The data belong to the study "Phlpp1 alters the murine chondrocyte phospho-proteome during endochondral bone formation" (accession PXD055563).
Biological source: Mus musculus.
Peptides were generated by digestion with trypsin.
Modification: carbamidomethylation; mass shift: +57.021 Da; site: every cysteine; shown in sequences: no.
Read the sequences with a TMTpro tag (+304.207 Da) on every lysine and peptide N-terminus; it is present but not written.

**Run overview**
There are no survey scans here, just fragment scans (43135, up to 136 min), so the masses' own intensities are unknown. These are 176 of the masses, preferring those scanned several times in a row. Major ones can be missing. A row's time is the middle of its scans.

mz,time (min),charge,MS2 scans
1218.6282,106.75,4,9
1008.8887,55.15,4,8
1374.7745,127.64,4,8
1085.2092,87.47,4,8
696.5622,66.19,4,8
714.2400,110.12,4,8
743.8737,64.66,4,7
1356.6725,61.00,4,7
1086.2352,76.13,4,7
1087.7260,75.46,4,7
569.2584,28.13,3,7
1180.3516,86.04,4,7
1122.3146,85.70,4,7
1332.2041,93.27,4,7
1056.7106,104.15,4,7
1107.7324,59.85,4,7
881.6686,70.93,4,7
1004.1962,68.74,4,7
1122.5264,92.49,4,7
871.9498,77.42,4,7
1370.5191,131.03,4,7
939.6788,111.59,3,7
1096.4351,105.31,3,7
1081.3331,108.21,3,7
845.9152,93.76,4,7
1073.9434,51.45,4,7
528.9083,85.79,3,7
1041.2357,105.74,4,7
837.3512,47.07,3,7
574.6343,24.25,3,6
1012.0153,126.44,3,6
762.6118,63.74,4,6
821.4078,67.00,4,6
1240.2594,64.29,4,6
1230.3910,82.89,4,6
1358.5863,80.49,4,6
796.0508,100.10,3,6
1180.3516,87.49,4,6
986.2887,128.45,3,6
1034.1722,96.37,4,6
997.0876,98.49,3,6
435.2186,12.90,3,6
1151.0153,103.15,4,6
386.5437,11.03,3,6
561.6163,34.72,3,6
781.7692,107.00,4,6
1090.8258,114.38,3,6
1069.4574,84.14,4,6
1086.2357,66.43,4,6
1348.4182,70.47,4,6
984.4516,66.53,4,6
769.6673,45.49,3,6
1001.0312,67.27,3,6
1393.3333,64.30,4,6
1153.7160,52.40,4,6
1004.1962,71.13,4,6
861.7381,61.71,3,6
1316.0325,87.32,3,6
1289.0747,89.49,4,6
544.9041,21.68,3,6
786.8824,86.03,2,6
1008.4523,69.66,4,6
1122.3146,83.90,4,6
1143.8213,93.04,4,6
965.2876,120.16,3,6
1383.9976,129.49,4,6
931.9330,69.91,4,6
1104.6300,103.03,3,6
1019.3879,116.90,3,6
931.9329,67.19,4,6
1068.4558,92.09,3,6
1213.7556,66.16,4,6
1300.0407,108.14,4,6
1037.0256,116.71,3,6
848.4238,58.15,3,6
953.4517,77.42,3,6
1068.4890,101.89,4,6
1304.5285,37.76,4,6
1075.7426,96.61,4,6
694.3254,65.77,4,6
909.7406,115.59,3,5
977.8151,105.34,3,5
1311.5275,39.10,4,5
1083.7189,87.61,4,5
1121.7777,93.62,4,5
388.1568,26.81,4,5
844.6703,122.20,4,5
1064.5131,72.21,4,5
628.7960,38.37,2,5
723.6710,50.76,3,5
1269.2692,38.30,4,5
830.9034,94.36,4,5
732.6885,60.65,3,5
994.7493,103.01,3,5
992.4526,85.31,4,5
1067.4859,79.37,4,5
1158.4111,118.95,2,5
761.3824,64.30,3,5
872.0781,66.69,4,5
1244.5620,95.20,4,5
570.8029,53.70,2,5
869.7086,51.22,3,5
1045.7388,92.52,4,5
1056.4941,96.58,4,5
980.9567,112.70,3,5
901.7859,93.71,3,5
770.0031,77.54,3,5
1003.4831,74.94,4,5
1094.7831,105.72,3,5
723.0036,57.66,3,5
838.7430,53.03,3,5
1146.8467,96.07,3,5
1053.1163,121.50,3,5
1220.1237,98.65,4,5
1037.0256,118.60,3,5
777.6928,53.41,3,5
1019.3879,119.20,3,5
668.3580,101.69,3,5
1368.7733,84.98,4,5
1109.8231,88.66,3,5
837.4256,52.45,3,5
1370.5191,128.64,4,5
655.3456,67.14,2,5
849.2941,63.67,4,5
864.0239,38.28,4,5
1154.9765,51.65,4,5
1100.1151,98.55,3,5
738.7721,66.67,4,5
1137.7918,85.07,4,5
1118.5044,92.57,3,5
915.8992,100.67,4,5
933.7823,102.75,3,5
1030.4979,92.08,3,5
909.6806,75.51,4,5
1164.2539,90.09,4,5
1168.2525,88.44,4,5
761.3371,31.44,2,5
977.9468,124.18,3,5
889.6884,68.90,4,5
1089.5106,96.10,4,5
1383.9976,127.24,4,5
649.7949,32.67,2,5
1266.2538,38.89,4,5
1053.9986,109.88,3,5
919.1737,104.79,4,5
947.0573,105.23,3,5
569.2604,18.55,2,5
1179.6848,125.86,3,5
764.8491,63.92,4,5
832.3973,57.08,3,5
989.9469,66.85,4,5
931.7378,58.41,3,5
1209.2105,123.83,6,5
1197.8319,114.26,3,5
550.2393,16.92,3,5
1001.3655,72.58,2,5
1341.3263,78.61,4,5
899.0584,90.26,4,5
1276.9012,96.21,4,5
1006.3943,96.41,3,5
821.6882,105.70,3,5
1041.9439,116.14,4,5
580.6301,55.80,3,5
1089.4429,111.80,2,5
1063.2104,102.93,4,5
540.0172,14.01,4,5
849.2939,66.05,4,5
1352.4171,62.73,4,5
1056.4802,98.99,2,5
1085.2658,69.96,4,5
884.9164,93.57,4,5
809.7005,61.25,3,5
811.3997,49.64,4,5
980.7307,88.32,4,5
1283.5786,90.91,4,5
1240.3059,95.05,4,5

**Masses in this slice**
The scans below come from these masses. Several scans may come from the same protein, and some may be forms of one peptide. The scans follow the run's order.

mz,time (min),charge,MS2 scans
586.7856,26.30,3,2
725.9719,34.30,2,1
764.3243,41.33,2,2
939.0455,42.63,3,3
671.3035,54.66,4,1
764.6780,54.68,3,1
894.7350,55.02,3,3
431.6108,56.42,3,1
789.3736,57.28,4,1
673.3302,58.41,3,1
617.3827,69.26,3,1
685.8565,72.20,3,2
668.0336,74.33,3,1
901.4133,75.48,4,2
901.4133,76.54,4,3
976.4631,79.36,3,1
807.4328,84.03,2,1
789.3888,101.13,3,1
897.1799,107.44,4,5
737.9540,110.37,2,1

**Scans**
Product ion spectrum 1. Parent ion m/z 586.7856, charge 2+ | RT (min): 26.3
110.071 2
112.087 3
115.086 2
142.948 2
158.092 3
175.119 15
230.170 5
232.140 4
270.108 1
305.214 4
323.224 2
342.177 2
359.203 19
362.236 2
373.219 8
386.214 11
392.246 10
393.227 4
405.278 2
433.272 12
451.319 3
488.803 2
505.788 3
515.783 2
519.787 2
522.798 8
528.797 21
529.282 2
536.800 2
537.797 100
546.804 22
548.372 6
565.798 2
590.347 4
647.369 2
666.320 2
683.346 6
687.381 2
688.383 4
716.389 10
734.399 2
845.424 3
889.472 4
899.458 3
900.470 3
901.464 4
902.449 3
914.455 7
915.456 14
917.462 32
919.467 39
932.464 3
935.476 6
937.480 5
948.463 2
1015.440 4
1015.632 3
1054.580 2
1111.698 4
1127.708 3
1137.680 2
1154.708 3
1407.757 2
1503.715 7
Proposed peptide: SPTGS(ph)PSR [0.90]; alternatively SPTGSPS(ph)R [0.05]
Labelled peaks for the leading candidate:
110.071 2 ?
112.087 3 immonium R-NH3
115.086 2 ?
142.948 2 ?
158.092 3 y1-NH3+
175.119 15 y1+
230.170 5 ?
232.140 4 ?
270.108 1 ?
305.214 4 tag ion
323.224 2 ?
342.177 2 y3-NH3+
359.203 19 y3+
362.236 2 ?
373.219 8 ?
386.214 11 ?
392.246 10 b1+
393.227 4 ?
405.278 2 ?
433.272 12 ?
451.319 3 ?
488.803 2 ?
505.788 3 ?
515.783 2 ?
519.787 2 ?
522.798 8 ?
528.797 21 ?
529.282 2 ?
536.800 2 ?
537.797 100 p-H3PO4++
546.804 22 ?
548.372 6 ?
565.798 2 ?
590.347 4 b3+
647.369 2 b4+
666.320 2 ?
683.346 6 y7-H3PO4+
687.381 2 ?
688.383 4 ?
716.389 10 b5-H3PO4+
734.399 2 ?
845.424 3 ?
889.472 4 ?
899.458 3 ?
900.470 3 b7-H3PO4+
901.464 4 ?
902.449 3 ?
914.455 7 ?
915.456 14 ?
917.462 32 ?
919.467 39 ?
932.464 3 ?
935.476 6 ?
937.480 5 ?
948.463 2 ?
1015.440 4 ?
1015.632 3 ?
1054.580 2 ?
1111.698 4 ?
1127.708 3 ?
1137.680 2 ?
1154.708 3 ?
1407.757 2 ?
1503.715 7 ?

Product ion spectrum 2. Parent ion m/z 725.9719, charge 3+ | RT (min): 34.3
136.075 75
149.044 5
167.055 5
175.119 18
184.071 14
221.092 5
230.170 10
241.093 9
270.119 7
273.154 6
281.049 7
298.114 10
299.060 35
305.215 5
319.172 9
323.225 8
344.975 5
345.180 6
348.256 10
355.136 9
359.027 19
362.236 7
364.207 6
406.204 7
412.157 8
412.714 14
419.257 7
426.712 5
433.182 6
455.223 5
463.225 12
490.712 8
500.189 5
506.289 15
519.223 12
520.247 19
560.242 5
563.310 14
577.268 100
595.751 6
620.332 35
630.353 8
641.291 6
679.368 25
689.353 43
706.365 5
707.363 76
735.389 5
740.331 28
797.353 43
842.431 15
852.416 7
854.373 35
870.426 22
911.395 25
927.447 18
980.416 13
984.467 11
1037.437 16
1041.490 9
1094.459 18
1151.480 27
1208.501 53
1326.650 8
Proposed peptide: GGSGGSYGGGGS(ph)GGGYGGGSGSR [0.99]
Labelled peaks:
136.075 75 immonium Y
149.044 5 ?
167.055 5 ?
175.119 18 y1+
184.071 14 ?
221.092 5 int. YG
230.170 10 ?
241.093 9 ?
270.119 7 ?
273.154 6 ?
281.049 7 ?
298.114 10 ?
299.060 35 ?
305.215 5 tag ion
319.172 9 y3+
323.225 8 ?
344.975 5 ?
345.180 6 ?
348.256 10 ?
355.136 9 ?
359.027 19 ?
362.236 7 b1+
364.207 6 ?
406.204 7 y4+
412.157 8 ?
412.714 14 ?
419.257 7 b2+
426.712 5 ?
433.182 6 ?
455.223 5 ?
463.225 12 y5+
490.712 8 y12-H3PO4++
500.189 5 ?
506.289 15 b3+
519.223 12 y13-H3PO4++
520.247 19 y6+
560.242 5 y7-NH3+
563.310 14 b4+
577.268 100 y7+
595.751 6 ?
620.332 35 b5+
630.353 8 ?
641.291 6 ?
679.368 25 a6+
689.353 43 b6-H2O+
706.365 5 ?
707.363 76 b6+
735.389 5 ?
740.331 28 y8+
797.353 43 y9+
842.431 15 a7+
852.416 7 b7-H2O+
854.373 35 y10+
870.426 22 b7+
911.395 25 y11+
927.447 18 b8+
980.416 13 y12-H3PO4+
984.467 11 b9+
1037.437 16 y13-H3PO4+
1041.490 9 b10+
1094.459 18 y14-H3PO4+
1151.480 27 y15-H3PO4+
1208.501 53 y16-H3PO4+
1326.650 8 ?

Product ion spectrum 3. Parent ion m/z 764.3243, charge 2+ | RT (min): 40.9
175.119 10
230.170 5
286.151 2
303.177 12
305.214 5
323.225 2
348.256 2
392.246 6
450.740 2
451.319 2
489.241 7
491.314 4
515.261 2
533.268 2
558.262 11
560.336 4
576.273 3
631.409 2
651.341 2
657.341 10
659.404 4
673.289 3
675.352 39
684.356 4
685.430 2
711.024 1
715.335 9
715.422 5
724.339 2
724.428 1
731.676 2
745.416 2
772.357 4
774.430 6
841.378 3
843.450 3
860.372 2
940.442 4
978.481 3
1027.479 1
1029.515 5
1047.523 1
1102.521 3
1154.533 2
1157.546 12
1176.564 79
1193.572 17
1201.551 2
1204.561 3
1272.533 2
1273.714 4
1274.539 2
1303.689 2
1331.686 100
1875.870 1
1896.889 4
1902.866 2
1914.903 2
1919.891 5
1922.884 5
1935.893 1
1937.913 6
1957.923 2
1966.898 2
Proposed peptide: SVS(ph)VDS(ph)GEQR [0.99]
Labelled peaks:
175.119 10 y1+
230.170 5 ?
286.151 2 y2-NH3+
303.177 12 y2+
305.214 5 tag ion
323.225 2 ?
348.256 2 ?
392.246 6 b1+
450.740 2 ?
451.319 2 ?
489.241 7 y4+
491.314 4 b2+
515.261 2 ?
533.268 2 ?
558.262 11 y5-H3PO4+
560.336 4 b3-H3PO4+
576.273 3 ?
631.409 2 ?
651.341 2 ?
657.341 10 ?
659.404 4 b4-H3PO4+
673.289 3 y6-H3PO4+
675.352 39 ?
684.356 4 ?
685.430 2 ?
711.024 1 ?
715.335 9 p-H3PO4++
715.422 5 ?
724.339 2 ?
724.428 1 ?
731.676 2 ?
745.416 2 ?
772.357 4 y7-H3PO4+
774.430 6 b5-H3PO4+
841.378 3 ?
843.450 3 ?
860.372 2 ?
940.442 4 ?
978.481 3 ?
1027.479 1 ?
1029.515 5 ?
1047.523 1 ?
1102.521 3 ?
1154.533 2 ?
1157.546 12 ?
1176.564 79 ?
1193.572 17 ?
1201.551 2 ?
1204.561 3 ?
1272.533 2 ?
1273.714 4 ?
1274.539 2 ?
1303.689 2 ?
1331.686 100 ?
1875.870 1 ?
1896.889 4 ?
1902.866 2 ?
1914.903 2 ?
1919.891 5 ?
1922.884 5 ?
1935.893 1 ?
1937.913 6 ?
1957.923 2 ?
1966.898 2 ?

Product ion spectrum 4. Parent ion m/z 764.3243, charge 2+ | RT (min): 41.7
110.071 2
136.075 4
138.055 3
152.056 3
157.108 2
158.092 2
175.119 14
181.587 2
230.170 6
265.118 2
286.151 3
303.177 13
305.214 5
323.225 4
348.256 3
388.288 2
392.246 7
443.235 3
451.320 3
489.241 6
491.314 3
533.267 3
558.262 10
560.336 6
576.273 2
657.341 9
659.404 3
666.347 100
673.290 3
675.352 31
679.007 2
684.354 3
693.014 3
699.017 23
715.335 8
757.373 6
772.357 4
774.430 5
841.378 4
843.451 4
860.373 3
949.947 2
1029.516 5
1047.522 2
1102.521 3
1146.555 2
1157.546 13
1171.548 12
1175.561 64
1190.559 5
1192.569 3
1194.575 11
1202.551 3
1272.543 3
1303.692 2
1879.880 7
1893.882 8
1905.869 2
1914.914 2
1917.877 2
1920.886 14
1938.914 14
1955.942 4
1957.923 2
Same precursor as scan 3. Shared peaks include scan 3's b1+, b2+, y1+, y2+ and y4+.
Proposed peptide: SVS(ph)VDS(ph)GEQR [0.99]
Labelled peaks:
110.071 2 ?
136.075 4 ?
138.055 3 ?
152.056 3 ?
157.108 2 y1-H2O+
158.092 2 y1-NH3+
175.119 14 y1+
181.587 2 ?
230.170 6 ?
265.118 2 ?
286.151 3 y2-NH3+
303.177 13 y2+
305.214 5 tag ion
323.225 4 ?
348.256 3 ?
388.288 2 ?
392.246 7 b1+
443.235 3 ?
451.320 3 ?
489.241 6 y4+
491.314 3 b2+
533.267 3 ?
558.262 10 y5-H3PO4+
560.336 6 b3-H3PO4+
576.273 2 ?
657.341 9 ?
659.404 3 b4-H3PO4+
666.347 100 ?
673.290 3 y6-H3PO4+
675.352 31 ?
679.007 2 ?
684.354 3 ?
693.014 3 ?
699.017 23 ?
715.335 8 p-H3PO4++
757.373 6 b4+
772.357 4 y7-H3PO4+
774.430 5 b5-H3PO4+
841.378 4 ?
843.451 4 ?
860.373 3 ?
949.947 2 ?
1029.516 5 ?
1047.522 2 ?
1102.521 3 ?
1146.555 2 ?
1157.546 13 ?
1171.548 12 ?
1175.561 64 ?
1190.559 5 ?
1192.569 3 ?
1194.575 11 ?
1202.551 3 ?
1272.543 3 ?
1303.692 2 ?
1879.880 7 ?
1893.882 8 ?
1905.869 2 ?
1914.914 2 ?
1917.877 2 ?
1920.886 14 ?
1938.914 14 ?
1955.942 4 ?
1957.923 2 ?

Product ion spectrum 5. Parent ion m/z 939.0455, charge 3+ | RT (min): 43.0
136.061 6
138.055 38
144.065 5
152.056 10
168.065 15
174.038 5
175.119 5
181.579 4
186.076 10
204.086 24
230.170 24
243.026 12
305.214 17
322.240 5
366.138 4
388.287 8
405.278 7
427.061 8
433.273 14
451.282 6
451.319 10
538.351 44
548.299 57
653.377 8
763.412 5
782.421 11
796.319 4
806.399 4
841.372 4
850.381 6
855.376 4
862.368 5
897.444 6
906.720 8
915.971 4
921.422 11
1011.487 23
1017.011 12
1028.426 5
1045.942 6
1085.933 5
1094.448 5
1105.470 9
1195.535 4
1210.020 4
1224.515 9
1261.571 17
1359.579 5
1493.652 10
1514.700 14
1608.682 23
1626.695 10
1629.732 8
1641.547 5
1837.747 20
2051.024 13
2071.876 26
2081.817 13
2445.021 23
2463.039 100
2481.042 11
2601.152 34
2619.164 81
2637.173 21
Proposed peptide: QN(deam)GS(ph)NDS(ph)DRYSDNDEDSK [0.80]; alternatively anything else [0.20]
Labelled peaks:
136.061 6 ?
138.055 38 ?
144.065 5 ?
152.056 10 ?
168.065 15 ?
174.038 5 ?
175.119 5 ?
181.579 4 ?
186.076 10 ?
204.086 24 ?
230.170 24 ?
243.026 12 ?
305.214 17 tag ion
322.240 5 ?
366.138 4 ?
388.287 8 ?
405.278 7 a1+
427.061 8 ?
433.273 14 b1+
451.282 6 ?
451.319 10 y1+
538.351 44 y2+
548.299 57 b2+
653.377 8 y3+
763.412 5 ?
782.421 11 y4+
796.319 4 b11-H3PO4++
806.399 4 ?
841.372 4 ?
850.381 6 ?
855.376 4 ?
862.368 5 ?
897.444 6 y5+
906.720 8 ?
915.971 4 ?
921.422 11 ?
1011.487 23 y6+
1017.011 12 ?
1028.426 5 ?
1045.942 6 ?
1085.933 5 ?
1094.448 5 ?
1105.470 9 ?
1195.535 4 y8-H2O+
1210.020 4 ?
1224.515 9 ?
1261.571 17 ?
1359.579 5 y9-NH3+
1493.652 10 ?
1514.700 14 y10-H2O+
1608.682 23 ?
1626.695 10 ?
1629.732 8 y11-H2O+
1641.547 5 ?
1837.747 20 ?
2051.024 13 ?
2071.876 26 ?
2081.817 13 ?
2445.021 23 ?
2463.039 100 ?
2481.042 11 ?
2601.152 34 ?
2619.164 81 ?
2637.173 21 ?

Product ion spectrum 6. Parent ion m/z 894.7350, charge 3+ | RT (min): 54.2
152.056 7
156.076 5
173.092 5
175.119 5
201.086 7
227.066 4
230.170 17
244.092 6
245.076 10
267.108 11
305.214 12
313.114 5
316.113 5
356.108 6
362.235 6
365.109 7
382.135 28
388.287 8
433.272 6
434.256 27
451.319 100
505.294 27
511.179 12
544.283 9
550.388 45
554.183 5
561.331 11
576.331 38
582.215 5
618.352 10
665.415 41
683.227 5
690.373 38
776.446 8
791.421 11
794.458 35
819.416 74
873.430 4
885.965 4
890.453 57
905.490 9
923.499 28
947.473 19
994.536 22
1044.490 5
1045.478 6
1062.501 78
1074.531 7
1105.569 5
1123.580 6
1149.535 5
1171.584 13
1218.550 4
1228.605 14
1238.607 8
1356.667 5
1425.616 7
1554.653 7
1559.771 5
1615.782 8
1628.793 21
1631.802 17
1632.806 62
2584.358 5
Proposed peptide: EAANEAGDSS(ph)QDEAEEDVK [0.95]
Labelled peaks:
152.056 7 ?
156.076 5 ?
173.092 5 int. EA-CO
175.119 5 ?
201.086 7 int. EA
227.066 4 int. DE-H2O
230.170 17 ?
244.092 6 int. NE
245.076 10 int. DE
267.108 11 ?
305.214 12 tag ion
313.114 5 ?
316.113 5 int. DEA
356.108 6 ?
362.235 6 ?
365.109 7 ?
382.135 28 ?
388.287 8 ?
433.272 6 ?
434.256 27 b1+
451.319 100 y1+
505.294 27 b2+
511.179 12 ?
544.283 9 ?
550.388 45 y2+
554.183 5 ?
561.331 11 ?
576.331 38 b3+
582.215 5 ?
618.352 10 ?
665.415 41 y3+
683.227 5 ?
690.373 38 b4+
776.446 8 y4-H2O+
791.421 11 a5+
794.458 35 y4+
819.416 74 b5+
873.430 4 b6-NH3+
885.965 4 ?
890.453 57 b6+
905.490 9 y5-H2O+
923.499 28 y5+
947.473 19 b7+
994.536 22 y6+
1044.490 5 b8-H2O+
1045.478 6 b8-NH3+
1062.501 78 b8+
1074.531 7 ?
1105.569 5 y7-H2O+
1123.580 6 y7+
1149.535 5 b9+
1171.584 13 ?
1218.550 4 b10-H3PO4+
1228.605 14 ?
1238.607 8 y8+
1356.667 5 ?
1425.616 7 ?
1554.653 7 ?
1559.771 5 ?
1615.782 8 ?
1628.793 21 ?
1631.802 17 ?
1632.806 62 ?
2584.358 5 ?

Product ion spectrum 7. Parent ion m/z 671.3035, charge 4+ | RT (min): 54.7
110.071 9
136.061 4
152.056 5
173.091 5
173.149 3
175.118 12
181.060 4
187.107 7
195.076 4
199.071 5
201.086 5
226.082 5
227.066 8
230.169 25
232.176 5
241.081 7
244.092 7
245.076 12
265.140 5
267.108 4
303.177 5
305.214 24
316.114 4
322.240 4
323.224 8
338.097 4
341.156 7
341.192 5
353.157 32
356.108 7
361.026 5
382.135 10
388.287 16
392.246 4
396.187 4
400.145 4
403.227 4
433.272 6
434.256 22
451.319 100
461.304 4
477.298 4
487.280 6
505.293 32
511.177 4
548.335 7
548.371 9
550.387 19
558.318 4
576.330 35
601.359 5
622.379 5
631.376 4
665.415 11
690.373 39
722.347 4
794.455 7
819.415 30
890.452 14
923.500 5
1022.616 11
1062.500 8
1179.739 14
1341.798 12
The same neutral mass as scan 6, at another charge and at about the same time. Shared peaks include scan 6's b5+, b6+, b8+, y1+, y2+, y3+, y4+ and y5+.
Proposed peptide: EAANEAGDSS(ph)QDEAEEDVK [0.55]; alternatively EAANEAGDS(ph)SQDEAEEDVK [0.45]
Labelled peaks for the leading candidate:
110.071 9 ?
136.061 4 ?
152.056 5 ?
173.091 5 int. EA-CO
173.149 3 ?
175.118 12 ?
181.060 4 ?
187.107 7 ?
195.076 4 ?
199.071 5 ?
201.086 5 int. EA
226.082 5 int. NE-H2O
227.066 8 int. DE-H2O
230.169 25 ?
232.176 5 ?
241.081 7 ?
244.092 7 int. NE
245.076 12 int. DE
265.140 5 ?
267.108 4 ?
303.177 5 ?
305.214 24 tag ion
316.114 4 int. DEA
322.240 4 ?
323.224 8 ?
338.097 4 ?
341.156 7 ?
341.192 5 ?
353.157 32 ?
356.108 7 ?
361.026 5 ?
382.135 10 ?
388.287 16 ?
392.246 4 ?
396.187 4 ?
400.145 4 ?
403.227 4 ?
433.272 6 ?
434.256 22 b1+
451.319 100 y1+
461.304 4 ?
477.298 4 a2+
487.280 6 b2-H2O+
505.293 32 b2+
511.177 4 ?
548.335 7 a3+
548.371 9 ?
550.387 19 y2+
558.318 4 b3-H2O+
576.330 35 b3+
601.359 5 ?
622.379 5 ?
631.376 4 ?
665.415 11 y3+
690.373 39 b4+
722.347 4 ?
794.455 7 y4+
819.415 30 b5+
890.452 14 b6+
923.500 5 y5+
1022.616 11 ?
1062.500 8 b8+
1179.739 14 ?
1341.798 12 ?

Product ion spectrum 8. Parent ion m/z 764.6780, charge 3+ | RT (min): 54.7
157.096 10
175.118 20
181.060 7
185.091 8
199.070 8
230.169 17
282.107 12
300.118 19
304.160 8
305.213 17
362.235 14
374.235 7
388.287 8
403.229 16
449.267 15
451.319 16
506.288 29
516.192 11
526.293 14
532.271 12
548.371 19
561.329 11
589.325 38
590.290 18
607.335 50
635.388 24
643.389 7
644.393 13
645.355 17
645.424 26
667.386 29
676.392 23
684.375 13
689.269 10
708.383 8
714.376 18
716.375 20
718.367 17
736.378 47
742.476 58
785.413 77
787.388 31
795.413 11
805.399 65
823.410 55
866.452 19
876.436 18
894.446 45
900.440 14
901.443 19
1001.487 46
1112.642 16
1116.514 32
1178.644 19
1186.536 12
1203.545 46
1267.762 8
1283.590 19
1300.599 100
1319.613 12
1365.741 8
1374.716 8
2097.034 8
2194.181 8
Proposed peptide: GSGTESAPSDTDAS(ph)LEVER [0.99]
Labelled peaks:
157.096 10 int. PS-CO
175.118 20 y1+
181.060 7 ?
185.091 8 int. PS
199.070 8 ?
230.169 17 ?
282.107 12 int. PSD-H2O
300.118 19 int. PSD
304.160 8 y2+
305.213 17 tag ion
362.235 14 b1+
374.235 7 ?
388.287 8 ?
403.229 16 y3+
449.267 15 b2+
451.319 16 ?
506.288 29 b3+
516.192 11 int. PSDTD
526.293 14 ?
532.271 12 y4+
548.371 19 ?
561.329 11 ?
589.325 38 b4-H2O+
590.290 18 ?
607.335 50 b4+
635.388 24 ?
643.389 7 ?
644.393 13 ?
645.355 17 y5+
645.424 26 ?
667.386 29 ?
676.392 23 ?
684.375 13 ?
689.269 10 ?
708.383 8 a5+
714.376 18 y6-H3PO4+
716.375 20 ?
718.367 17 b5-H2O+
736.378 47 b5+
742.476 58 ?
785.413 77 y7-H3PO4+
787.388 31 ?
795.413 11 a6+
805.399 65 b6-H2O+
823.410 55 b6+
866.452 19 a7+
876.436 18 b7-H2O+
894.446 45 b7+
900.440 14 y8-H3PO4+
901.443 19 ?
1001.487 46 y9-H3PO4+
1112.642 16 ?
1116.514 32 y10-H3PO4+
1178.644 19 ?
1186.536 12 ?
1203.545 46 y11-H3PO4+
1267.762 8 ?
1283.590 19 ?
1300.599 100 y12-H3PO4+
1319.613 12 ?
1365.741 8 ?
1374.716 8 ?
2097.034 8 ?
2194.181 8 ?

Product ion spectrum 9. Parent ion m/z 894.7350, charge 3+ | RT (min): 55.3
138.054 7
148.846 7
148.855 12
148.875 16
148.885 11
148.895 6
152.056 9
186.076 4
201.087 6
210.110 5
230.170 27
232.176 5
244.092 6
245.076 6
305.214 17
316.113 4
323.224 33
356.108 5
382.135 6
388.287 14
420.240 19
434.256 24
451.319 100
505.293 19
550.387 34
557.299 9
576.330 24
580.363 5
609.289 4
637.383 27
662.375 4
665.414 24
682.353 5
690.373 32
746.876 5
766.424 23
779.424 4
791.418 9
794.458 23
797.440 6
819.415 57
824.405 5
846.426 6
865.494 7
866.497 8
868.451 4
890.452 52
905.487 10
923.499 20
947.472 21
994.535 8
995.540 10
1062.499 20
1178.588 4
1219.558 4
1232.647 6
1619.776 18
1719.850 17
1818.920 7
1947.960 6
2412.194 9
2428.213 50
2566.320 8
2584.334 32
The same precursor as scan 6. Shared peaks include scan 6's b7+, b8+, y1+, y2+, y3+, y4+, y5+ and y6+.
Proposed peptide: EAANEAGDSS(ph)QDEAEEDVK [0.55]; alternatively EAANEAGDS(ph)SQDEAEEDVK [0.45]
Labelled peaks for the leading candidate:
138.054 7 ?
148.846 7 ?
148.855 12 ?
148.875 16 ?
148.885 11 ?
148.895 6 ?
152.056 9 ?
186.076 4 ?
201.087 6 int. EA
210.110 5 ?
230.170 27 ?
232.176 5 ?
244.092 6 int. NE
245.076 6 int. DE
305.214 17 tag ion
316.113 4 int. DEA
323.224 33 ?
356.108 5 ?
382.135 6 ?
388.287 14 ?
420.240 19 ?
434.256 24 b1+
451.319 100 y1+
505.293 19 b2+
550.387 34 y2+
557.299 9 ?
576.330 24 b3+
580.363 5 ?
609.289 4 ?
637.383 27 ?
662.375 4 a4+
665.414 24 y3+
682.353 5 ?
690.373 32 b4+
746.876 5 ?
766.424 23 ?
779.424 4 ?
791.418 9 a5+
794.458 23 y4+
797.440 6 ?
819.415 57 b5+
824.405 5 ?
846.426 6 ?
865.494 7 ?
866.497 8 ?
868.451 4 ?
890.452 52 b6+
905.487 10 y5-H2O+
923.499 20 y5+
947.472 21 b7+
994.535 8 y6+
995.540 10 y6+ 13C
1062.499 20 b8+
1178.588 4 ?
1219.558 4 ?
1232.647 6 ?
1619.776 18 ?
1719.850 17 ?
1818.920 7 ?
1947.960 6 ?
2412.194 9 ?
2428.213 50 ?
2566.320 8 ?
2584.334 32 ?

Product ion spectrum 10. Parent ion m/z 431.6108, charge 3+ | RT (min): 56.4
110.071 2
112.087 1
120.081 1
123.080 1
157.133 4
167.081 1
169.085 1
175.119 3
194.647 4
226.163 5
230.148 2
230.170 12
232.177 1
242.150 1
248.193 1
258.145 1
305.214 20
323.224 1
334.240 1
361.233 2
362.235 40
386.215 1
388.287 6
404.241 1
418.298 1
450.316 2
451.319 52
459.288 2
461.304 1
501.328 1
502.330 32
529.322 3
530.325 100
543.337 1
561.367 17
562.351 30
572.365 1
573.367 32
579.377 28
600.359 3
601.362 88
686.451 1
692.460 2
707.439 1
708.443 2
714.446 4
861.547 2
Proposed peptide: GPAAIQK [0.99]
Labelled peaks:
110.071 2 ?
112.087 1 ?
120.081 1 ?
123.080 1 ?
157.133 4 ?
167.081 1 ?
169.085 1 ?
175.119 3 ?
194.647 4 ?
226.163 5 y1++
230.148 2 ?
230.170 12 ?
232.177 1 ?
242.150 1 int. IQ
248.193 1 ?
258.145 1 ?
305.214 20 tag ion
323.224 1 ?
334.240 1 a1+
361.233 2 ?
362.235 40 b1+
386.215 1 ?
388.287 6 ?
404.241 1 ?
418.298 1 ?
450.316 2 ?
451.319 52 y1+
459.288 2 b2+
461.304 1 ?
501.328 1 ?
502.330 32 a3+
529.322 3 ?
530.325 100 b3+
543.337 1 ?
561.367 17 y2-H2O+
562.351 30 y2-NH3+
572.365 1 ?
573.367 32 a4+
579.377 28 y2+
600.359 3 ?
601.362 88 b4+
686.451 1 a5+
692.460 2 y3+
707.439 1 ?
708.443 2 ?
714.446 4 b5+
861.547 2 ?

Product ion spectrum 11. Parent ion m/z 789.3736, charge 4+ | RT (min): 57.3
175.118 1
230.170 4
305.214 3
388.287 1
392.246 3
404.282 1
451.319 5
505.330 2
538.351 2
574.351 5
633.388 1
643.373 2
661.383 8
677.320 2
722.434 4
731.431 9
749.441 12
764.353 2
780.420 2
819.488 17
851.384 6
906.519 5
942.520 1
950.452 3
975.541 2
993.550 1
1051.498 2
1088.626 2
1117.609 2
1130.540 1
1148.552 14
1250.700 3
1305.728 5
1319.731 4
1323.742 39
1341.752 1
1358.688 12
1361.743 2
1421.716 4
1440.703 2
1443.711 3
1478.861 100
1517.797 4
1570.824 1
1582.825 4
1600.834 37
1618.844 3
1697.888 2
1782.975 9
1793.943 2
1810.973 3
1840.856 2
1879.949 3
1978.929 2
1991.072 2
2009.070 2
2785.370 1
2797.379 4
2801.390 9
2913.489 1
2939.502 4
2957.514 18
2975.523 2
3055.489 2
Proposed peptide: LREQGTESRSS(ph)T(ph)PLPTVSSSAENTR [0.40]; alternatively LREQGTESRS(ph)ST(ph)PLPTVSSSAENTR [0.40]; alternatively anything else [0.20]
Labelled peaks for the leading candidate:
175.118 1 y1+
230.170 4 ?
305.214 3 tag ion
388.287 1 ?
392.246 3 ?
404.282 1 ?
451.319 5 ?
505.330 2 ?
538.351 2 ?
574.351 5 ?
633.388 1 ?
643.373 2 ?
661.383 8 ?
677.320 2 y6+
722.434 4 ?
731.431 9 ?
749.441 12 ?
764.353 2 y7+
780.420 2 ?
819.488 17 ?
851.384 6 y8+
906.519 5 ?
942.520 1 ?
950.452 3 y9+
975.541 2 ?
993.550 1 ?
1051.498 2 y10+
1088.626 2 ?
1117.609 2 ?
1130.540 1 y11-H2O+
1148.552 14 y11+
1250.700 3 ?
1305.728 5 ?
1319.731 4 ?
1323.742 39 ?
1341.752 1 ?
1358.688 12 y13+
1361.743 2 b9+
1421.716 4 ?
1440.703 2 ?
1443.711 3 ?
1478.861 100 ?
1517.797 4 b11-H3PO4+
1570.824 1 ?
1582.825 4 ?
1600.834 37 ?
1618.844 3 ?
1697.888 2 ?
1782.975 9 ?
1793.943 2 ?
1810.973 3 ?
1840.856 2 ?
1879.949 3 ?
1978.929 2 ?
1991.072 2 ?
2009.070 2 ?
2785.370 1 ?
2797.379 4 ?
2801.390 9 ?
2913.489 1 ?
2939.502 4 ?
2957.514 18 ?
2975.523 2 ?
3055.489 2 ?

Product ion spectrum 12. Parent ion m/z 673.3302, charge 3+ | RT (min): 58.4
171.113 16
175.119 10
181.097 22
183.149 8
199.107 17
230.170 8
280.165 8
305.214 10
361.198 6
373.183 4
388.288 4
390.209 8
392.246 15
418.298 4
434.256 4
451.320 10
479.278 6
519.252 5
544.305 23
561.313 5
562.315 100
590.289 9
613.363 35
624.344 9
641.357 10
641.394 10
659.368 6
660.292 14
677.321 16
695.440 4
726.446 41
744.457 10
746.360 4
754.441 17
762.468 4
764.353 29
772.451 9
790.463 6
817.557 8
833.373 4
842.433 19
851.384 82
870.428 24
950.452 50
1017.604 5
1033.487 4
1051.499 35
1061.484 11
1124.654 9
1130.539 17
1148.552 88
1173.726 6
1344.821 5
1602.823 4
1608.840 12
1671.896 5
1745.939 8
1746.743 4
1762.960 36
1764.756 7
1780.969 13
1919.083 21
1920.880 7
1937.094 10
Proposed peptide: SST(ph)PLPTVSSSAENTR [0.98]
Labelled peaks:
171.113 16 int. PT-CO
175.119 10 y1+
181.097 22 int. PT-H2O
183.149 8 ?
199.107 17 int. PT
230.170 8 ?
280.165 8 ?
305.214 10 tag ion
361.198 6 ?
373.183 4 y3-NH3+
388.288 4 ?
390.209 8 y3+
392.246 15 b1+
418.298 4 ?
434.256 4 ?
451.320 10 ?
479.278 6 b2+
519.252 5 y4+
544.305 23 ?
561.313 5 ?
562.315 100 b3-H3PO4+
590.289 9 y5+
613.363 35 ?
624.344 9 ?
641.357 10 ?
641.394 10 ?
659.368 6 b4-H3PO4+
660.292 14 b3+
677.321 16 y6+
695.440 4 ?
726.446 41 ?
744.457 10 ?
746.360 4 ?
754.441 17 ?
762.468 4 ?
764.353 29 y7+
772.451 9 b5-H3PO4+
790.463 6 ?
817.557 8 ?
833.373 4 y8-H2O+
842.433 19 a5+
851.384 82 y8+
870.428 24 b5+
950.452 50 y9+
1017.604 5 ?
1033.487 4 y10-H2O+
1051.499 35 y10+
1061.484 11 ?
1124.654 9 ?
1130.539 17 y11-H2O+
1148.552 88 y11+
1173.726 6 ?
1344.821 5 ?
1602.823 4 ?
1608.840 12 ?
1671.896 5 ?
1745.939 8 ?
1746.743 4 ?
1762.960 36 ?
1764.756 7 ?
1780.969 13 ?
1919.083 21 ?
1920.880 7 ?
1937.094 10 ?

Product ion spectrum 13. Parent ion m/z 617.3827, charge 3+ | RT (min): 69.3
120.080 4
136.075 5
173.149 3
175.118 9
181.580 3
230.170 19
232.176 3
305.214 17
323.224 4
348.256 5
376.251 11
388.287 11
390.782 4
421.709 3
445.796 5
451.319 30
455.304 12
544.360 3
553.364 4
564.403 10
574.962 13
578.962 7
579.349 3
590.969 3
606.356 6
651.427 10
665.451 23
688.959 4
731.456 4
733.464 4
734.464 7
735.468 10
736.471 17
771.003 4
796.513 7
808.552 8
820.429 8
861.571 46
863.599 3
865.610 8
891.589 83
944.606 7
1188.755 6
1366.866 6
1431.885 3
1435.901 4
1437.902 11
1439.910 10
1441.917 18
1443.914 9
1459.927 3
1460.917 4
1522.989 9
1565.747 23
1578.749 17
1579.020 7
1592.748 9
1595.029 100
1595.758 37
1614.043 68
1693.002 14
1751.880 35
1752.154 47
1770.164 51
Proposed peptide: AKT(ph)PVTLK [0.99]
Labelled peaks:
120.080 4 ?
136.075 5 ?
173.149 3 ?
175.118 9 ?
181.580 3 ?
230.170 19 ?
232.176 3 ?
305.214 17 tag ion
323.224 4 ?
348.256 5 a1+
376.251 11 b1+
388.287 11 ?
390.782 4 ?
421.709 3 ?
445.796 5 ?
451.319 30 y1+
455.304 12 ?
544.360 3 b5-H3PO4++
553.364 4 ?
564.403 10 y2+
574.962 13 ?
578.962 7 ?
579.349 3 ?
590.969 3 ?
606.356 6 ?
651.427 10 b7-H3PO4++
665.451 23 y3+
688.959 4 y7-H3PO4++
731.456 4 ?
733.464 4 ?
734.464 7 ?
735.468 10 ?
736.471 17 ?
771.003 4 ?
796.513 7 ?
808.552 8 b2+
820.429 8 ?
861.571 46 y5+
863.599 3 ?
865.610 8 ?
891.589 83 b3-H3PO4+
944.606 7 y6-H3PO4+
1188.755 6 b6-H3PO4+
1366.866 6 ?
1431.885 3 ?
1435.901 4 ?
1437.902 11 ?
1439.910 10 ?
1441.917 18 ?
1443.914 9 ?
1459.927 3 ?
1460.917 4 ?
1522.989 9 ?
1565.747 23 ?
1578.749 17 ?
1579.020 7 ?
1592.748 9 ?
1595.029 100 ?
1595.758 37 ?
1614.043 68 ?
1693.002 14 ?
1751.880 35 ?
1752.154 47 ?
1770.164 51 ?

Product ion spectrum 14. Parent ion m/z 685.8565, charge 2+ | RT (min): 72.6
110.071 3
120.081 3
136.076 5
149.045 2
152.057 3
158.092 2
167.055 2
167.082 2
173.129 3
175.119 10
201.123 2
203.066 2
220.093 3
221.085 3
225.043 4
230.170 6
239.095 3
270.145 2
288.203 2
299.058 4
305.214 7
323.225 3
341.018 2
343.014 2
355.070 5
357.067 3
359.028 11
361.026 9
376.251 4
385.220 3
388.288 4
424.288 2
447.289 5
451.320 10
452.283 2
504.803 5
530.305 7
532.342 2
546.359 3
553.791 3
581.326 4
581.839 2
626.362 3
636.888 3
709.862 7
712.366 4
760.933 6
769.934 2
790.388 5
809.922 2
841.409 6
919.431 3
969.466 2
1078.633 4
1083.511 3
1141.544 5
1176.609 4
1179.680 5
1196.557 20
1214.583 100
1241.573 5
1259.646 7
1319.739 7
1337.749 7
Proposed peptide: FEMEQNLR [0.99]
Labelled peaks:
110.071 3 ?
120.081 3 immonium F
136.076 5 ?
149.045 2 ?
152.057 3 ?
158.092 2 y1-NH3+
167.055 2 ?
167.082 2 ?
173.129 3 ?
175.119 10 y1+
201.123 2 ?
203.066 2 ?
220.093 3 ?
221.085 3 ?
225.043 4 ?
230.170 6 ?
239.095 3 ?
270.145 2 ?
288.203 2 y2+
299.058 4 ?
305.214 7 tag ion
323.225 3 ?
341.018 2 ?
343.014 2 ?
355.070 5 ?
357.067 3 ?
359.028 11 ?
361.026 9 ?
376.251 4 ?
385.220 3 y3-NH3+
388.288 4 ?
424.288 2 a1+
447.289 5 ?
451.320 10 ?
452.283 2 b1+
504.803 5 ?
530.305 7 y4+
532.342 2 ?
546.359 3 ?
553.791 3 ?
581.326 4 b2+
581.839 2 ?
626.362 3 ?
636.888 3 ?
709.862 7 ?
712.366 4 b3+
760.933 6 ?
769.934 2 ?
790.388 5 y6+
809.922 2 ?
841.409 6 b4+
919.431 3 y7+
969.466 2 b5+
1078.633 4 ?
1083.511 3 b6+
1141.544 5 ?
1176.609 4 ?
1179.680 5 ?
1196.557 20 ?
1214.583 100 ?
1241.573 5 ?
1259.646 7 ?
1319.739 7 ?
1337.749 7 ?

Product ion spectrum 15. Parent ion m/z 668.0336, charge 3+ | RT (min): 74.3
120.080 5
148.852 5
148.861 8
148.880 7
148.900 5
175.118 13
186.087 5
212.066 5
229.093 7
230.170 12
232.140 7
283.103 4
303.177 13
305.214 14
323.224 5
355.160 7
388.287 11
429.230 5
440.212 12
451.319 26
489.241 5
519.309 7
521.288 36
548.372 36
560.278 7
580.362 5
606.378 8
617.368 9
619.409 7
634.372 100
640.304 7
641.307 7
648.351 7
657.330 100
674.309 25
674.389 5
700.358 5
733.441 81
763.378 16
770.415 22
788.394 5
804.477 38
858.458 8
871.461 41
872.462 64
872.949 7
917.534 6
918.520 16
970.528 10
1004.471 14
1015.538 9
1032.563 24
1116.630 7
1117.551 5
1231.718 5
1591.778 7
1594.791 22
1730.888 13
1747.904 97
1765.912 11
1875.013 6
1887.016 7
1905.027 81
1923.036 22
Proposed peptide: SELVANNVTLPAGEQR [0.99]
Labelled peaks:
120.080 5 ?
148.852 5 ?
148.861 8 ?
148.880 7 ?
148.900 5 ?
175.118 13 y1+
186.087 5 int. AN
212.066 5 ?
229.093 7 int. NN
230.170 12 ?
232.140 7 ?
283.103 4 ?
303.177 13 y2+
305.214 14 tag ion
323.224 5 ?
355.160 7 int. PAGE
388.287 11 ?
429.230 5 ?
440.212 12 ?
451.319 26 ?
489.241 5 y4+
519.309 7 ?
521.288 36 b2+
548.372 36 ?
560.278 7 y5+
580.362 5 ?
606.378 8 a3+
617.368 9 ?
619.409 7 ?
634.372 100 b3+
640.304 7 y6-NH3+
641.307 7 ?
648.351 7 ?
657.330 100 y6+
674.309 25 ?
674.389 5 ?
700.358 5 ?
733.441 81 b4+
763.378 16 ?
770.415 22 y7+
788.394 5 ?
804.477 38 b5+
858.458 8 ?
871.461 41 y8+
872.462 64 ?
872.949 7 ?
917.534 6 ?
918.520 16 b6+
970.528 10 y9+
1004.471 14 ?
1015.538 9 b7-NH3+
1032.563 24 b7+
1116.630 7 ?
1117.551 5 ?
1231.718 5 ?
1591.778 7 ?
1594.791 22 ?
1730.888 13 ?
1747.904 97 ?
1765.912 11 ?
1875.013 6 ?
1887.016 7 ?
1905.027 81 ?
1923.036 22 ?

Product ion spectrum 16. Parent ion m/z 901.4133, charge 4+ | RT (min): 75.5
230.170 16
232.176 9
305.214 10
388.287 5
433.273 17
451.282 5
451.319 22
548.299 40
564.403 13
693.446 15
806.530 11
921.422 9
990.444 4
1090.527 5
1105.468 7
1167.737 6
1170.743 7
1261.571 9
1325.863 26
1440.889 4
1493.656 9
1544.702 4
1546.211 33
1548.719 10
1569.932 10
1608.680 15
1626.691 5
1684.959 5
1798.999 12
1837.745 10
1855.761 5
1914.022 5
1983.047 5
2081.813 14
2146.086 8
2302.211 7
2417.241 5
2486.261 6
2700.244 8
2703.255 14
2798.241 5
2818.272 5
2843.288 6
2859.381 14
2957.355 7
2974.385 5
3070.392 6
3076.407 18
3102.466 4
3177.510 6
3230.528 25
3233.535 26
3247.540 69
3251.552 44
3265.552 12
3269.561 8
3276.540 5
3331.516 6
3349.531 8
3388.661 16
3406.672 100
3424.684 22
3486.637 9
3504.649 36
Proposed peptide: QN(deam)GS(ph)NDSDRY(ph)SDNDEDSKIELK [0.90]
Labelled peaks:
230.170 16 ?
232.176 9 ?
305.214 10 tag ion
388.287 5 ?
433.273 17 b1+
451.282 5 ?
451.319 22 y1+
548.299 40 b2+
564.403 13 y2+
693.446 15 y3+
806.530 11 y4+
921.422 9 ?
990.444 4 b7-H3PO4+
1090.527 5 ?
1105.468 7 b8-H3PO4+
1167.737 6 ?
1170.743 7 ?
1261.571 9 b9-H3PO4+
1325.863 26 y6+
1440.889 4 y7+
1493.656 9 ?
1544.702 4 ?
1546.211 33 ?
1548.719 10 ?
1569.932 10 y8+
1608.680 15 ?
1626.691 5 ?
1684.959 5 y9+
1798.999 12 y10+
1837.745 10 ?
1855.761 5 ?
1914.022 5 y11+
1983.047 5 y12-H2O+
2081.813 14 ?
2146.086 8 ?
2302.211 7 ?
2417.241 5 ?
2486.261 6 ?
2700.244 8 y17-NH3+
2703.255 14 ?
2798.241 5 ?
2818.272 5 ?
2843.288 6 ?
2859.381 14 ?
2957.355 7 y20-H3PO4+
2974.385 5 ?
3070.392 6 ?
3076.407 18 ?
3102.466 4 ?
3177.510 6 ?
3230.528 25 ?
3233.535 26 ?
3247.540 69 ?
3251.552 44 ?
3265.552 12 ?
3269.561 8 ?
3276.540 5 ?
3331.516 6 ?
3349.531 8 ?
3388.661 16 ?
3406.672 100 ?
3424.684 22 ?
3486.637 9 ?
3504.649 36 ?

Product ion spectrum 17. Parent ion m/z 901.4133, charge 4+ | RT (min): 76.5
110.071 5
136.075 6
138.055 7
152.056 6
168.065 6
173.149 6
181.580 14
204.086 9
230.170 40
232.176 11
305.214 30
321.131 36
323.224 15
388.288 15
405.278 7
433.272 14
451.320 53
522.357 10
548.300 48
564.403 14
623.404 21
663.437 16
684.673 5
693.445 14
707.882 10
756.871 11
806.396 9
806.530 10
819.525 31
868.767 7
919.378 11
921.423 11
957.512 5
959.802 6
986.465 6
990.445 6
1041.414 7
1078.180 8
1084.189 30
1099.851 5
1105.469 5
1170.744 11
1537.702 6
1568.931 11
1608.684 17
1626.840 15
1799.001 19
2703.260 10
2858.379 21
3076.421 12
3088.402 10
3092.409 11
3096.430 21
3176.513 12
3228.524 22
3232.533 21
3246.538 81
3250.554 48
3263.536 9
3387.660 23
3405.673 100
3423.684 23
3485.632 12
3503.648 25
Same precursor as scan 16. A modification may sit on another residue here, which would move the fragments between the two sites. The peaks in common include scan 16's b1+, b2+, y1+, y2+, y3+ and y4+.
Proposed peptide: QN(deam)GS(ph)NDSDRYSDNDEDS(ph)KIELK [0.85]; alternatively anything else [0.15]
Labelled peaks:
110.071 5 ?
136.075 6 immonium Y
138.055 7 ?
152.056 6 ?
168.065 6 ?
173.149 6 ?
181.580 14 ?
204.086 9 ?
230.170 40 ?
232.176 11 ?
305.214 30 tag ion
321.131 36 ?
323.224 15 ?
388.288 15 ?
405.278 7 a1+
433.272 14 b1+
451.320 53 y1+
522.357 10 ?
548.300 48 b2+
564.403 14 y2+
623.404 21 ?
663.437 16 ?
684.673 5 ?
693.445 14 y3+
707.882 10 ?
756.871 11 ?
806.396 9 ?
806.530 10 y4+
819.525 31 ?
868.767 7 ?
919.378 11 ?
921.423 11 ?
957.512 5 ?
959.802 6 ?
986.465 6 ?
990.445 6 b7-H3PO4+
1041.414 7 ?
1078.180 8 ?
1084.189 30 ?
1099.851 5 ?
1105.469 5 b8-H3PO4+
1170.744 11 ?
1537.702 6 ?
1568.931 11 ?
1608.684 17 ?
1626.840 15 ?
1799.001 19 ?
2703.260 10 ?
2858.379 21 ?
3076.421 12 ?
3088.402 10 ?
3092.409 11 ?
3096.430 21 ?
3176.513 12 ?
3228.524 22 ?
3232.533 21 ?
3246.538 81 ?
3250.554 48 ?
3263.536 9 ?
3387.660 23 ?
3405.673 100 ?
3423.684 23 ?
3485.632 12 ?
3503.648 25 ?

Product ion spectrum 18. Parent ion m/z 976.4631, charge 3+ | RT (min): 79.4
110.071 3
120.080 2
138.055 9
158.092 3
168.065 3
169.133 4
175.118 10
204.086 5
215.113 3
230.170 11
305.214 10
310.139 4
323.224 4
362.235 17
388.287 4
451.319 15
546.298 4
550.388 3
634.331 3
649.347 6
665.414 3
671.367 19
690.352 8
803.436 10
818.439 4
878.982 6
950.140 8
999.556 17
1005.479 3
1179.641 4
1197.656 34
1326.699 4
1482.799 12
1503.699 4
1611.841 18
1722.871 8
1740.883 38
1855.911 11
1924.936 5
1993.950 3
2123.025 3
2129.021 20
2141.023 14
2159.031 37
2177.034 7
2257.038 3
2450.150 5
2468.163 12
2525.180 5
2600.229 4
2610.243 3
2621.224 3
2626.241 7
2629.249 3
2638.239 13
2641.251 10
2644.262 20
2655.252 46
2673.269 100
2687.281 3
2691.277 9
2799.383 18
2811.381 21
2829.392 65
Proposed peptide: GPPDFS(ph)SDEEREPTPVLGSGASVGR [0.65]; alternatively GPPDFSS(ph)DEEREPTPVLGSGASVGR [0.30]
Labelled peaks for the leading candidate:
110.071 3 ?
120.080 2 immonium F
138.055 9 ?
158.092 3 y1-NH3+
168.065 3 ?
169.133 4 ?
175.118 10 y1+
204.086 5 ?
215.113 3 y2-NH3+
230.170 11 ?
305.214 10 tag ion
310.139 4 int. PPD
323.224 4 ?
362.235 17 b1+
388.287 4 ?
451.319 15 ?
546.298 4 y6+
550.388 3 ?
634.331 3 ?
649.347 6 ?
665.414 3 ?
671.367 19 b4+
690.352 8 y8+
803.436 10 y9+
818.439 4 b5+
878.982 6 ?
950.140 8 ?
999.556 17 y11+
1005.479 3 ?
1179.641 4 y13-H2O+
1197.656 34 y13+
1326.699 4 y14+
1482.799 12 y15+
1503.699 4 b11-H3PO4+
1611.841 18 y16+
1722.871 8 y17-H2O+
1740.883 38 y17+
1855.911 11 y18+
1924.936 5 y19-H2O+
1993.950 3 ?
2123.025 3 ?
2129.021 20 ?
2141.023 14 ?
2159.031 37 y21-H3PO4+
2177.034 7 ?
2257.038 3 ?
2450.150 5 ?
2468.163 12 y24-H3PO4+
2525.180 5 ?
2600.229 4 ?
2610.243 3 ?
2621.224 3 ?
2626.241 7 ?
2629.249 3 ?
2638.239 13 ?
2641.251 10 ?
2644.262 20 ?
2655.252 46 ?
2673.269 100 ?
2687.281 3 ?
2691.277 9 ?
2799.383 18 ?
2811.381 21 ?
2829.392 65 ?

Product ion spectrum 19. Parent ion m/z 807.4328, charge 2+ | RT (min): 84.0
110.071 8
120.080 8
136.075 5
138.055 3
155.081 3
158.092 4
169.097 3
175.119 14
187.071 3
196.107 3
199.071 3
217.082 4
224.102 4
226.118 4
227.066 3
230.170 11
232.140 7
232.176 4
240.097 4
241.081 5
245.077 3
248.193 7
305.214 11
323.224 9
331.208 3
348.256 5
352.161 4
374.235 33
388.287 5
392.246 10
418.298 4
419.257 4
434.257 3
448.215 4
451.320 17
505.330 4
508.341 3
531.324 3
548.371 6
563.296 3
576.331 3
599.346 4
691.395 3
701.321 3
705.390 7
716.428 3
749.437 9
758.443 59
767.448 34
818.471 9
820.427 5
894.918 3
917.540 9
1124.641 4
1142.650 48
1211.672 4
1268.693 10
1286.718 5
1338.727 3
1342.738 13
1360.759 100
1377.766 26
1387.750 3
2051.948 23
Proposed peptide: S(ph)PQVLSSSLGVR [0.99]
Labelled peaks:
110.071 8 ?
120.080 8 ?
136.075 5 ?
138.055 3 ?
155.081 3 ?
158.092 4 y1-NH3+
169.097 3 ?
175.119 14 y1+
187.071 3 ?
196.107 3 ?
199.071 3 ?
217.082 4 ?
224.102 4 ?
226.118 4 ?
227.066 3 ?
230.170 11 ?
232.140 7 ?
232.176 4 ?
240.097 4 ?
241.081 5 ?
245.077 3 ?
248.193 7 ?
305.214 11 tag ion
323.224 9 ?
331.208 3 y3+
348.256 5 ?
352.161 4 ?
374.235 33 ?
388.287 5 ?
392.246 10 ?
418.298 4 ?
419.257 4 ?
434.257 3 ?
448.215 4 ?
451.320 17 ?
505.330 4 ?
508.341 3 ?
531.324 3 y5+
548.371 6 ?
563.296 3 ?
576.331 3 ?
599.346 4 b3-H3PO4+
691.395 3 ?
701.321 3 ?
705.390 7 y7+
716.428 3 ?
749.437 9 ?
758.443 59 p-H3PO4++
767.448 34 ?
818.471 9 y8+
820.427 5 ?
894.918 3 ?
917.540 9 y9+
1124.641 4 y11-H2O+
1142.650 48 y11+
1211.672 4 ?
1268.693 10 ?
1286.718 5 ?
1338.727 3 ?
1342.738 13 ?
1360.759 100 ?
1377.766 26 ?
1387.750 3 ?
2051.948 23 ?

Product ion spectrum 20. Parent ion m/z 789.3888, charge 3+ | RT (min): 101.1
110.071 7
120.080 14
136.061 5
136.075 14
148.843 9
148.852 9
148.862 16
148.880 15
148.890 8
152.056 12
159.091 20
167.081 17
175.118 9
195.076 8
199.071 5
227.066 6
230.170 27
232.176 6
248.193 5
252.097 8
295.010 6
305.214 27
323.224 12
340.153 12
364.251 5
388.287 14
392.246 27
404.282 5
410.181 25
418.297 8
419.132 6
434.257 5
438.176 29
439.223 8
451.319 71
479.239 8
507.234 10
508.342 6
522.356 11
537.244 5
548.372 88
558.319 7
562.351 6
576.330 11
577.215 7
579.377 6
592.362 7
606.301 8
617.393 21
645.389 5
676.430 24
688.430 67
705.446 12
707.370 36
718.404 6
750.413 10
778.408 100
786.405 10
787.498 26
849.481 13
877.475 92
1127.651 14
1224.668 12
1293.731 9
Proposed peptide: SPSMAVPS(ph)PGWVAS(ph)PK [0.99]
Labelled peaks:
110.071 7 ?
120.080 14 ?
136.061 5 ?
136.075 14 ?
148.843 9 ?
148.852 9 ?
148.862 16 ?
148.880 15 ?
148.890 8 ?
152.056 12 ?
159.091 20 immonium W
167.081 17 ?
175.118 9 ?
195.076 8 ?
199.071 5 ?
227.066 6 ?
230.170 27 ?
232.176 6 ?
248.193 5 ?
252.097 8 ?
295.010 6 ?
305.214 27 tag ion
323.224 12 ?
340.153 12 ?
364.251 5 a1+
388.287 14 ?
392.246 27 b1+
404.282 5 ?
410.181 25 ?
418.297 8 ?
419.132 6 int. PS(ph)PG
434.257 5 ?
438.176 29 ?
439.223 8 ?
451.319 71 y1+
479.239 8 ?
507.234 10 ?
508.342 6 ?
522.356 11 ?
537.244 5 ?
548.372 88 y2+
558.319 7 b3-H2O+
562.351 6 ?
576.330 11 b3+
577.215 7 ?
579.377 6 ?
592.362 7 ?
606.301 8 ?
617.393 21 y3-H3PO4+
645.389 5 ?
676.430 24 ?
688.430 67 y4-H3PO4+
705.446 12 ?
707.370 36 b4+
718.404 6 ?
750.413 10 a5+
778.408 100 b5+
786.405 10 y4+
787.498 26 y5-H3PO4+
849.481 13 a6+
877.475 92 b6+
1127.651 14 y8-H3PO4+
1224.668 12 ?
1293.731 9 ?

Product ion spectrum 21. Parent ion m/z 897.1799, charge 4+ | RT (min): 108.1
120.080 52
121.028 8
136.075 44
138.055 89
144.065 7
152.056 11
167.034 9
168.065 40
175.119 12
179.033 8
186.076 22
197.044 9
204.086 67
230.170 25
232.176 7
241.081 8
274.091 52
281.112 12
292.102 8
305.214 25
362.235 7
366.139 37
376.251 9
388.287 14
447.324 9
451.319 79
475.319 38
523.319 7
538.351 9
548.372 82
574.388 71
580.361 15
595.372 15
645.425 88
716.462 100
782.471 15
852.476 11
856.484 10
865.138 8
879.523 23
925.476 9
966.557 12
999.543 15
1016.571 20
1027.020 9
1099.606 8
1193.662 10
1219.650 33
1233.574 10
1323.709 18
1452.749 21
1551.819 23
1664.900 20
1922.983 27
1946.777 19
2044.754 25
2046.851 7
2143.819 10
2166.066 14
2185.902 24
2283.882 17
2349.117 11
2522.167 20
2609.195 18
Proposed peptide: GLVAAYSGDS(ph)DNEEELVERLESEEEK [0.90]; alternatively GLVAAYS(ph)GDSDNEEELVERLESEEEK [0.05]
Labelled peaks for the leading candidate:
120.080 52 ?
121.028 8 ?
136.075 44 immonium Y
138.055 89 ?
144.065 7 ?
152.056 11 ?
167.034 9 ?
168.065 40 ?
175.119 12 ?
179.033 8 ?
186.076 22 ?
197.044 9 ?
204.086 67 ?
230.170 25 ?
232.176 7 ?
241.081 8 ?
274.091 52 ?
281.112 12 ?
292.102 8 ?
305.214 25 tag ion
362.235 7 b1+
366.139 37 ?
376.251 9 ?
388.287 14 ?
447.324 9 a2+
451.319 79 y1+
475.319 38 b2+
523.319 7 ?
538.351 9 ?
548.372 82 ?
574.388 71 b3+
580.361 15 y2+
595.372 15 ?
645.425 88 b4+
716.462 100 b5+
782.471 15 ?
852.476 11 ?
856.484 10 ?
865.138 8 ?
879.523 23 b6+
925.476 9 y5+
966.557 12 b7+
999.543 15 ?
1016.571 20 ?
1027.020 9 ?
1099.606 8 ?
1193.662 10 ?
1219.650 33 ?
1233.574 10 ?
1323.709 18 y8+
1452.749 21 y9+
1551.819 23 y10+
1664.900 20 y11+
1922.983 27 y13+
1946.777 19 ?
2044.754 25 ?
2046.851 7 ?
2143.819 10 ?
2166.066 14 y15+
2185.902 24 ?
2283.882 17 ?
2349.117 11 ?
2522.167 20 y19-H3PO4+
2609.195 18 y20-H3PO4+

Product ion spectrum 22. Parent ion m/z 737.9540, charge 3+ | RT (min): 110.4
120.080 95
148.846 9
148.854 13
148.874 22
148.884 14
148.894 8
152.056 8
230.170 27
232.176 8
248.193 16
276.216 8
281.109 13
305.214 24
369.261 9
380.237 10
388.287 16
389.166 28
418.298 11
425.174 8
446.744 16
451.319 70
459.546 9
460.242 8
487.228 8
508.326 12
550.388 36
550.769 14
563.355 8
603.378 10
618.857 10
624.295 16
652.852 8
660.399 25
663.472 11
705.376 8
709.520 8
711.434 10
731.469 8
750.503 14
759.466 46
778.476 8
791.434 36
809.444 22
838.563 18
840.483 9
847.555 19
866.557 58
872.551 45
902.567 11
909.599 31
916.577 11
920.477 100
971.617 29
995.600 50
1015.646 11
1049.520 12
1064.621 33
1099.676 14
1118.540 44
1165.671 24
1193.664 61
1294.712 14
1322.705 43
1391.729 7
Proposed peptide: unknown

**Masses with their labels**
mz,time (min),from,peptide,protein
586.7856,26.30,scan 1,SPTGS(ph)PSR (site uncertain),Bcl9l
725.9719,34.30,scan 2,GGSGGSYGGGGS(ph)GGGYGGGSGSR,"KRT9 of Homo sapiens (or a close relative), a contaminant"
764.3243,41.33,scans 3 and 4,SVS(ph)VDS(ph)GEQR,Bcl9l
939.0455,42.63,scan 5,QN(deam)GS(ph)NDS(ph)DRYSDNDEDSK (uncertain),"Tmpo, if the peptide is right"
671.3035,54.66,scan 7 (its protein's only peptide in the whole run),EAANEAGDSS(ph)QDEAEEDVK (site uncertain),Polr3e (rests on one peptide)
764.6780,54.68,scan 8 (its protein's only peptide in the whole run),GSGTESAPSDTDAS(ph)LEVER,Tecpr1 (rests on one peptide)
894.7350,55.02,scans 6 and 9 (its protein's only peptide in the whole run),EAANEAGDSS(ph)QDEAEEDVK,Polr3e (rests on one peptide)
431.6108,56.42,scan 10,GPAAIQK,"KRT9 of Homo sapiens (or a close relative), a contaminant"
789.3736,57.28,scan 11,LREQGTESRSS(ph)T(ph)PLPTVSSSAENTR (only a guess),"Tmpo, if the peptide is right"
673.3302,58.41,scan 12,SST(ph)PLPTVSSSAENTR,Tmpo
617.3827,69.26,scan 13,AKT(ph)PVTLK,Tmpo
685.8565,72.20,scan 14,FEMEQNLR,"KRT9 of Homo sapiens (or a close relative), a contaminant"
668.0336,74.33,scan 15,SELVANNVTLPAGEQR,Tmpo
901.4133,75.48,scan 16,QN(deam)GS(ph)NDSDRY(ph)SDNDEDSKIELK,Tmpo
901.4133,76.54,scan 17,QN(deam)GS(ph)NDSDRYSDNDEDS(ph)KIELK,Tmpo
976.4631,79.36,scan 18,GPPDFS(ph)SDEEREPTPVLGSGASVGR (site uncertain),Tmpo
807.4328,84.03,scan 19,S(ph)PQVLSSSLGVR,Bcl9l
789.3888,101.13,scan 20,SPSMAVPS(ph)PGWVAS(ph)PK,Bcl9l
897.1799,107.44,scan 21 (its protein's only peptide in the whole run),GLVAAYSGDS(ph)DNEEELVERLESEEEK (site uncertain),Rbm5 (rests on one peptide)
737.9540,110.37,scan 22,not assigned,-

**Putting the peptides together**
- Scans 1, 3, 4, 19 and 20: 4 peptides of B-cell CLL/lymphoma 9-like protein (Bcl9l, Q67FY2). These scans cover residues 116-125, 972-991 and 994-1009 of its 1494 residues.
- Scans 2, 10 and 14: 3 peptides of Keratin, type I cytoskeletal 9 (KRT9, P35527, Homo sapiens), a common contaminant. These scans cover residues 193-199, 243-250 and 491-513 of its 623 residues.
- Scans 12, 13, 15, 16, 17 and 18: 5 peptides of Lamina-associated polypeptide 2, isoforms beta/delta/epsilon/gamma (Tmpo, Q61029). These scans cover residues 18-33, 61-85, 157-194 and 205-212 of its 452 residues. Scans 5 and 11 may belong here too.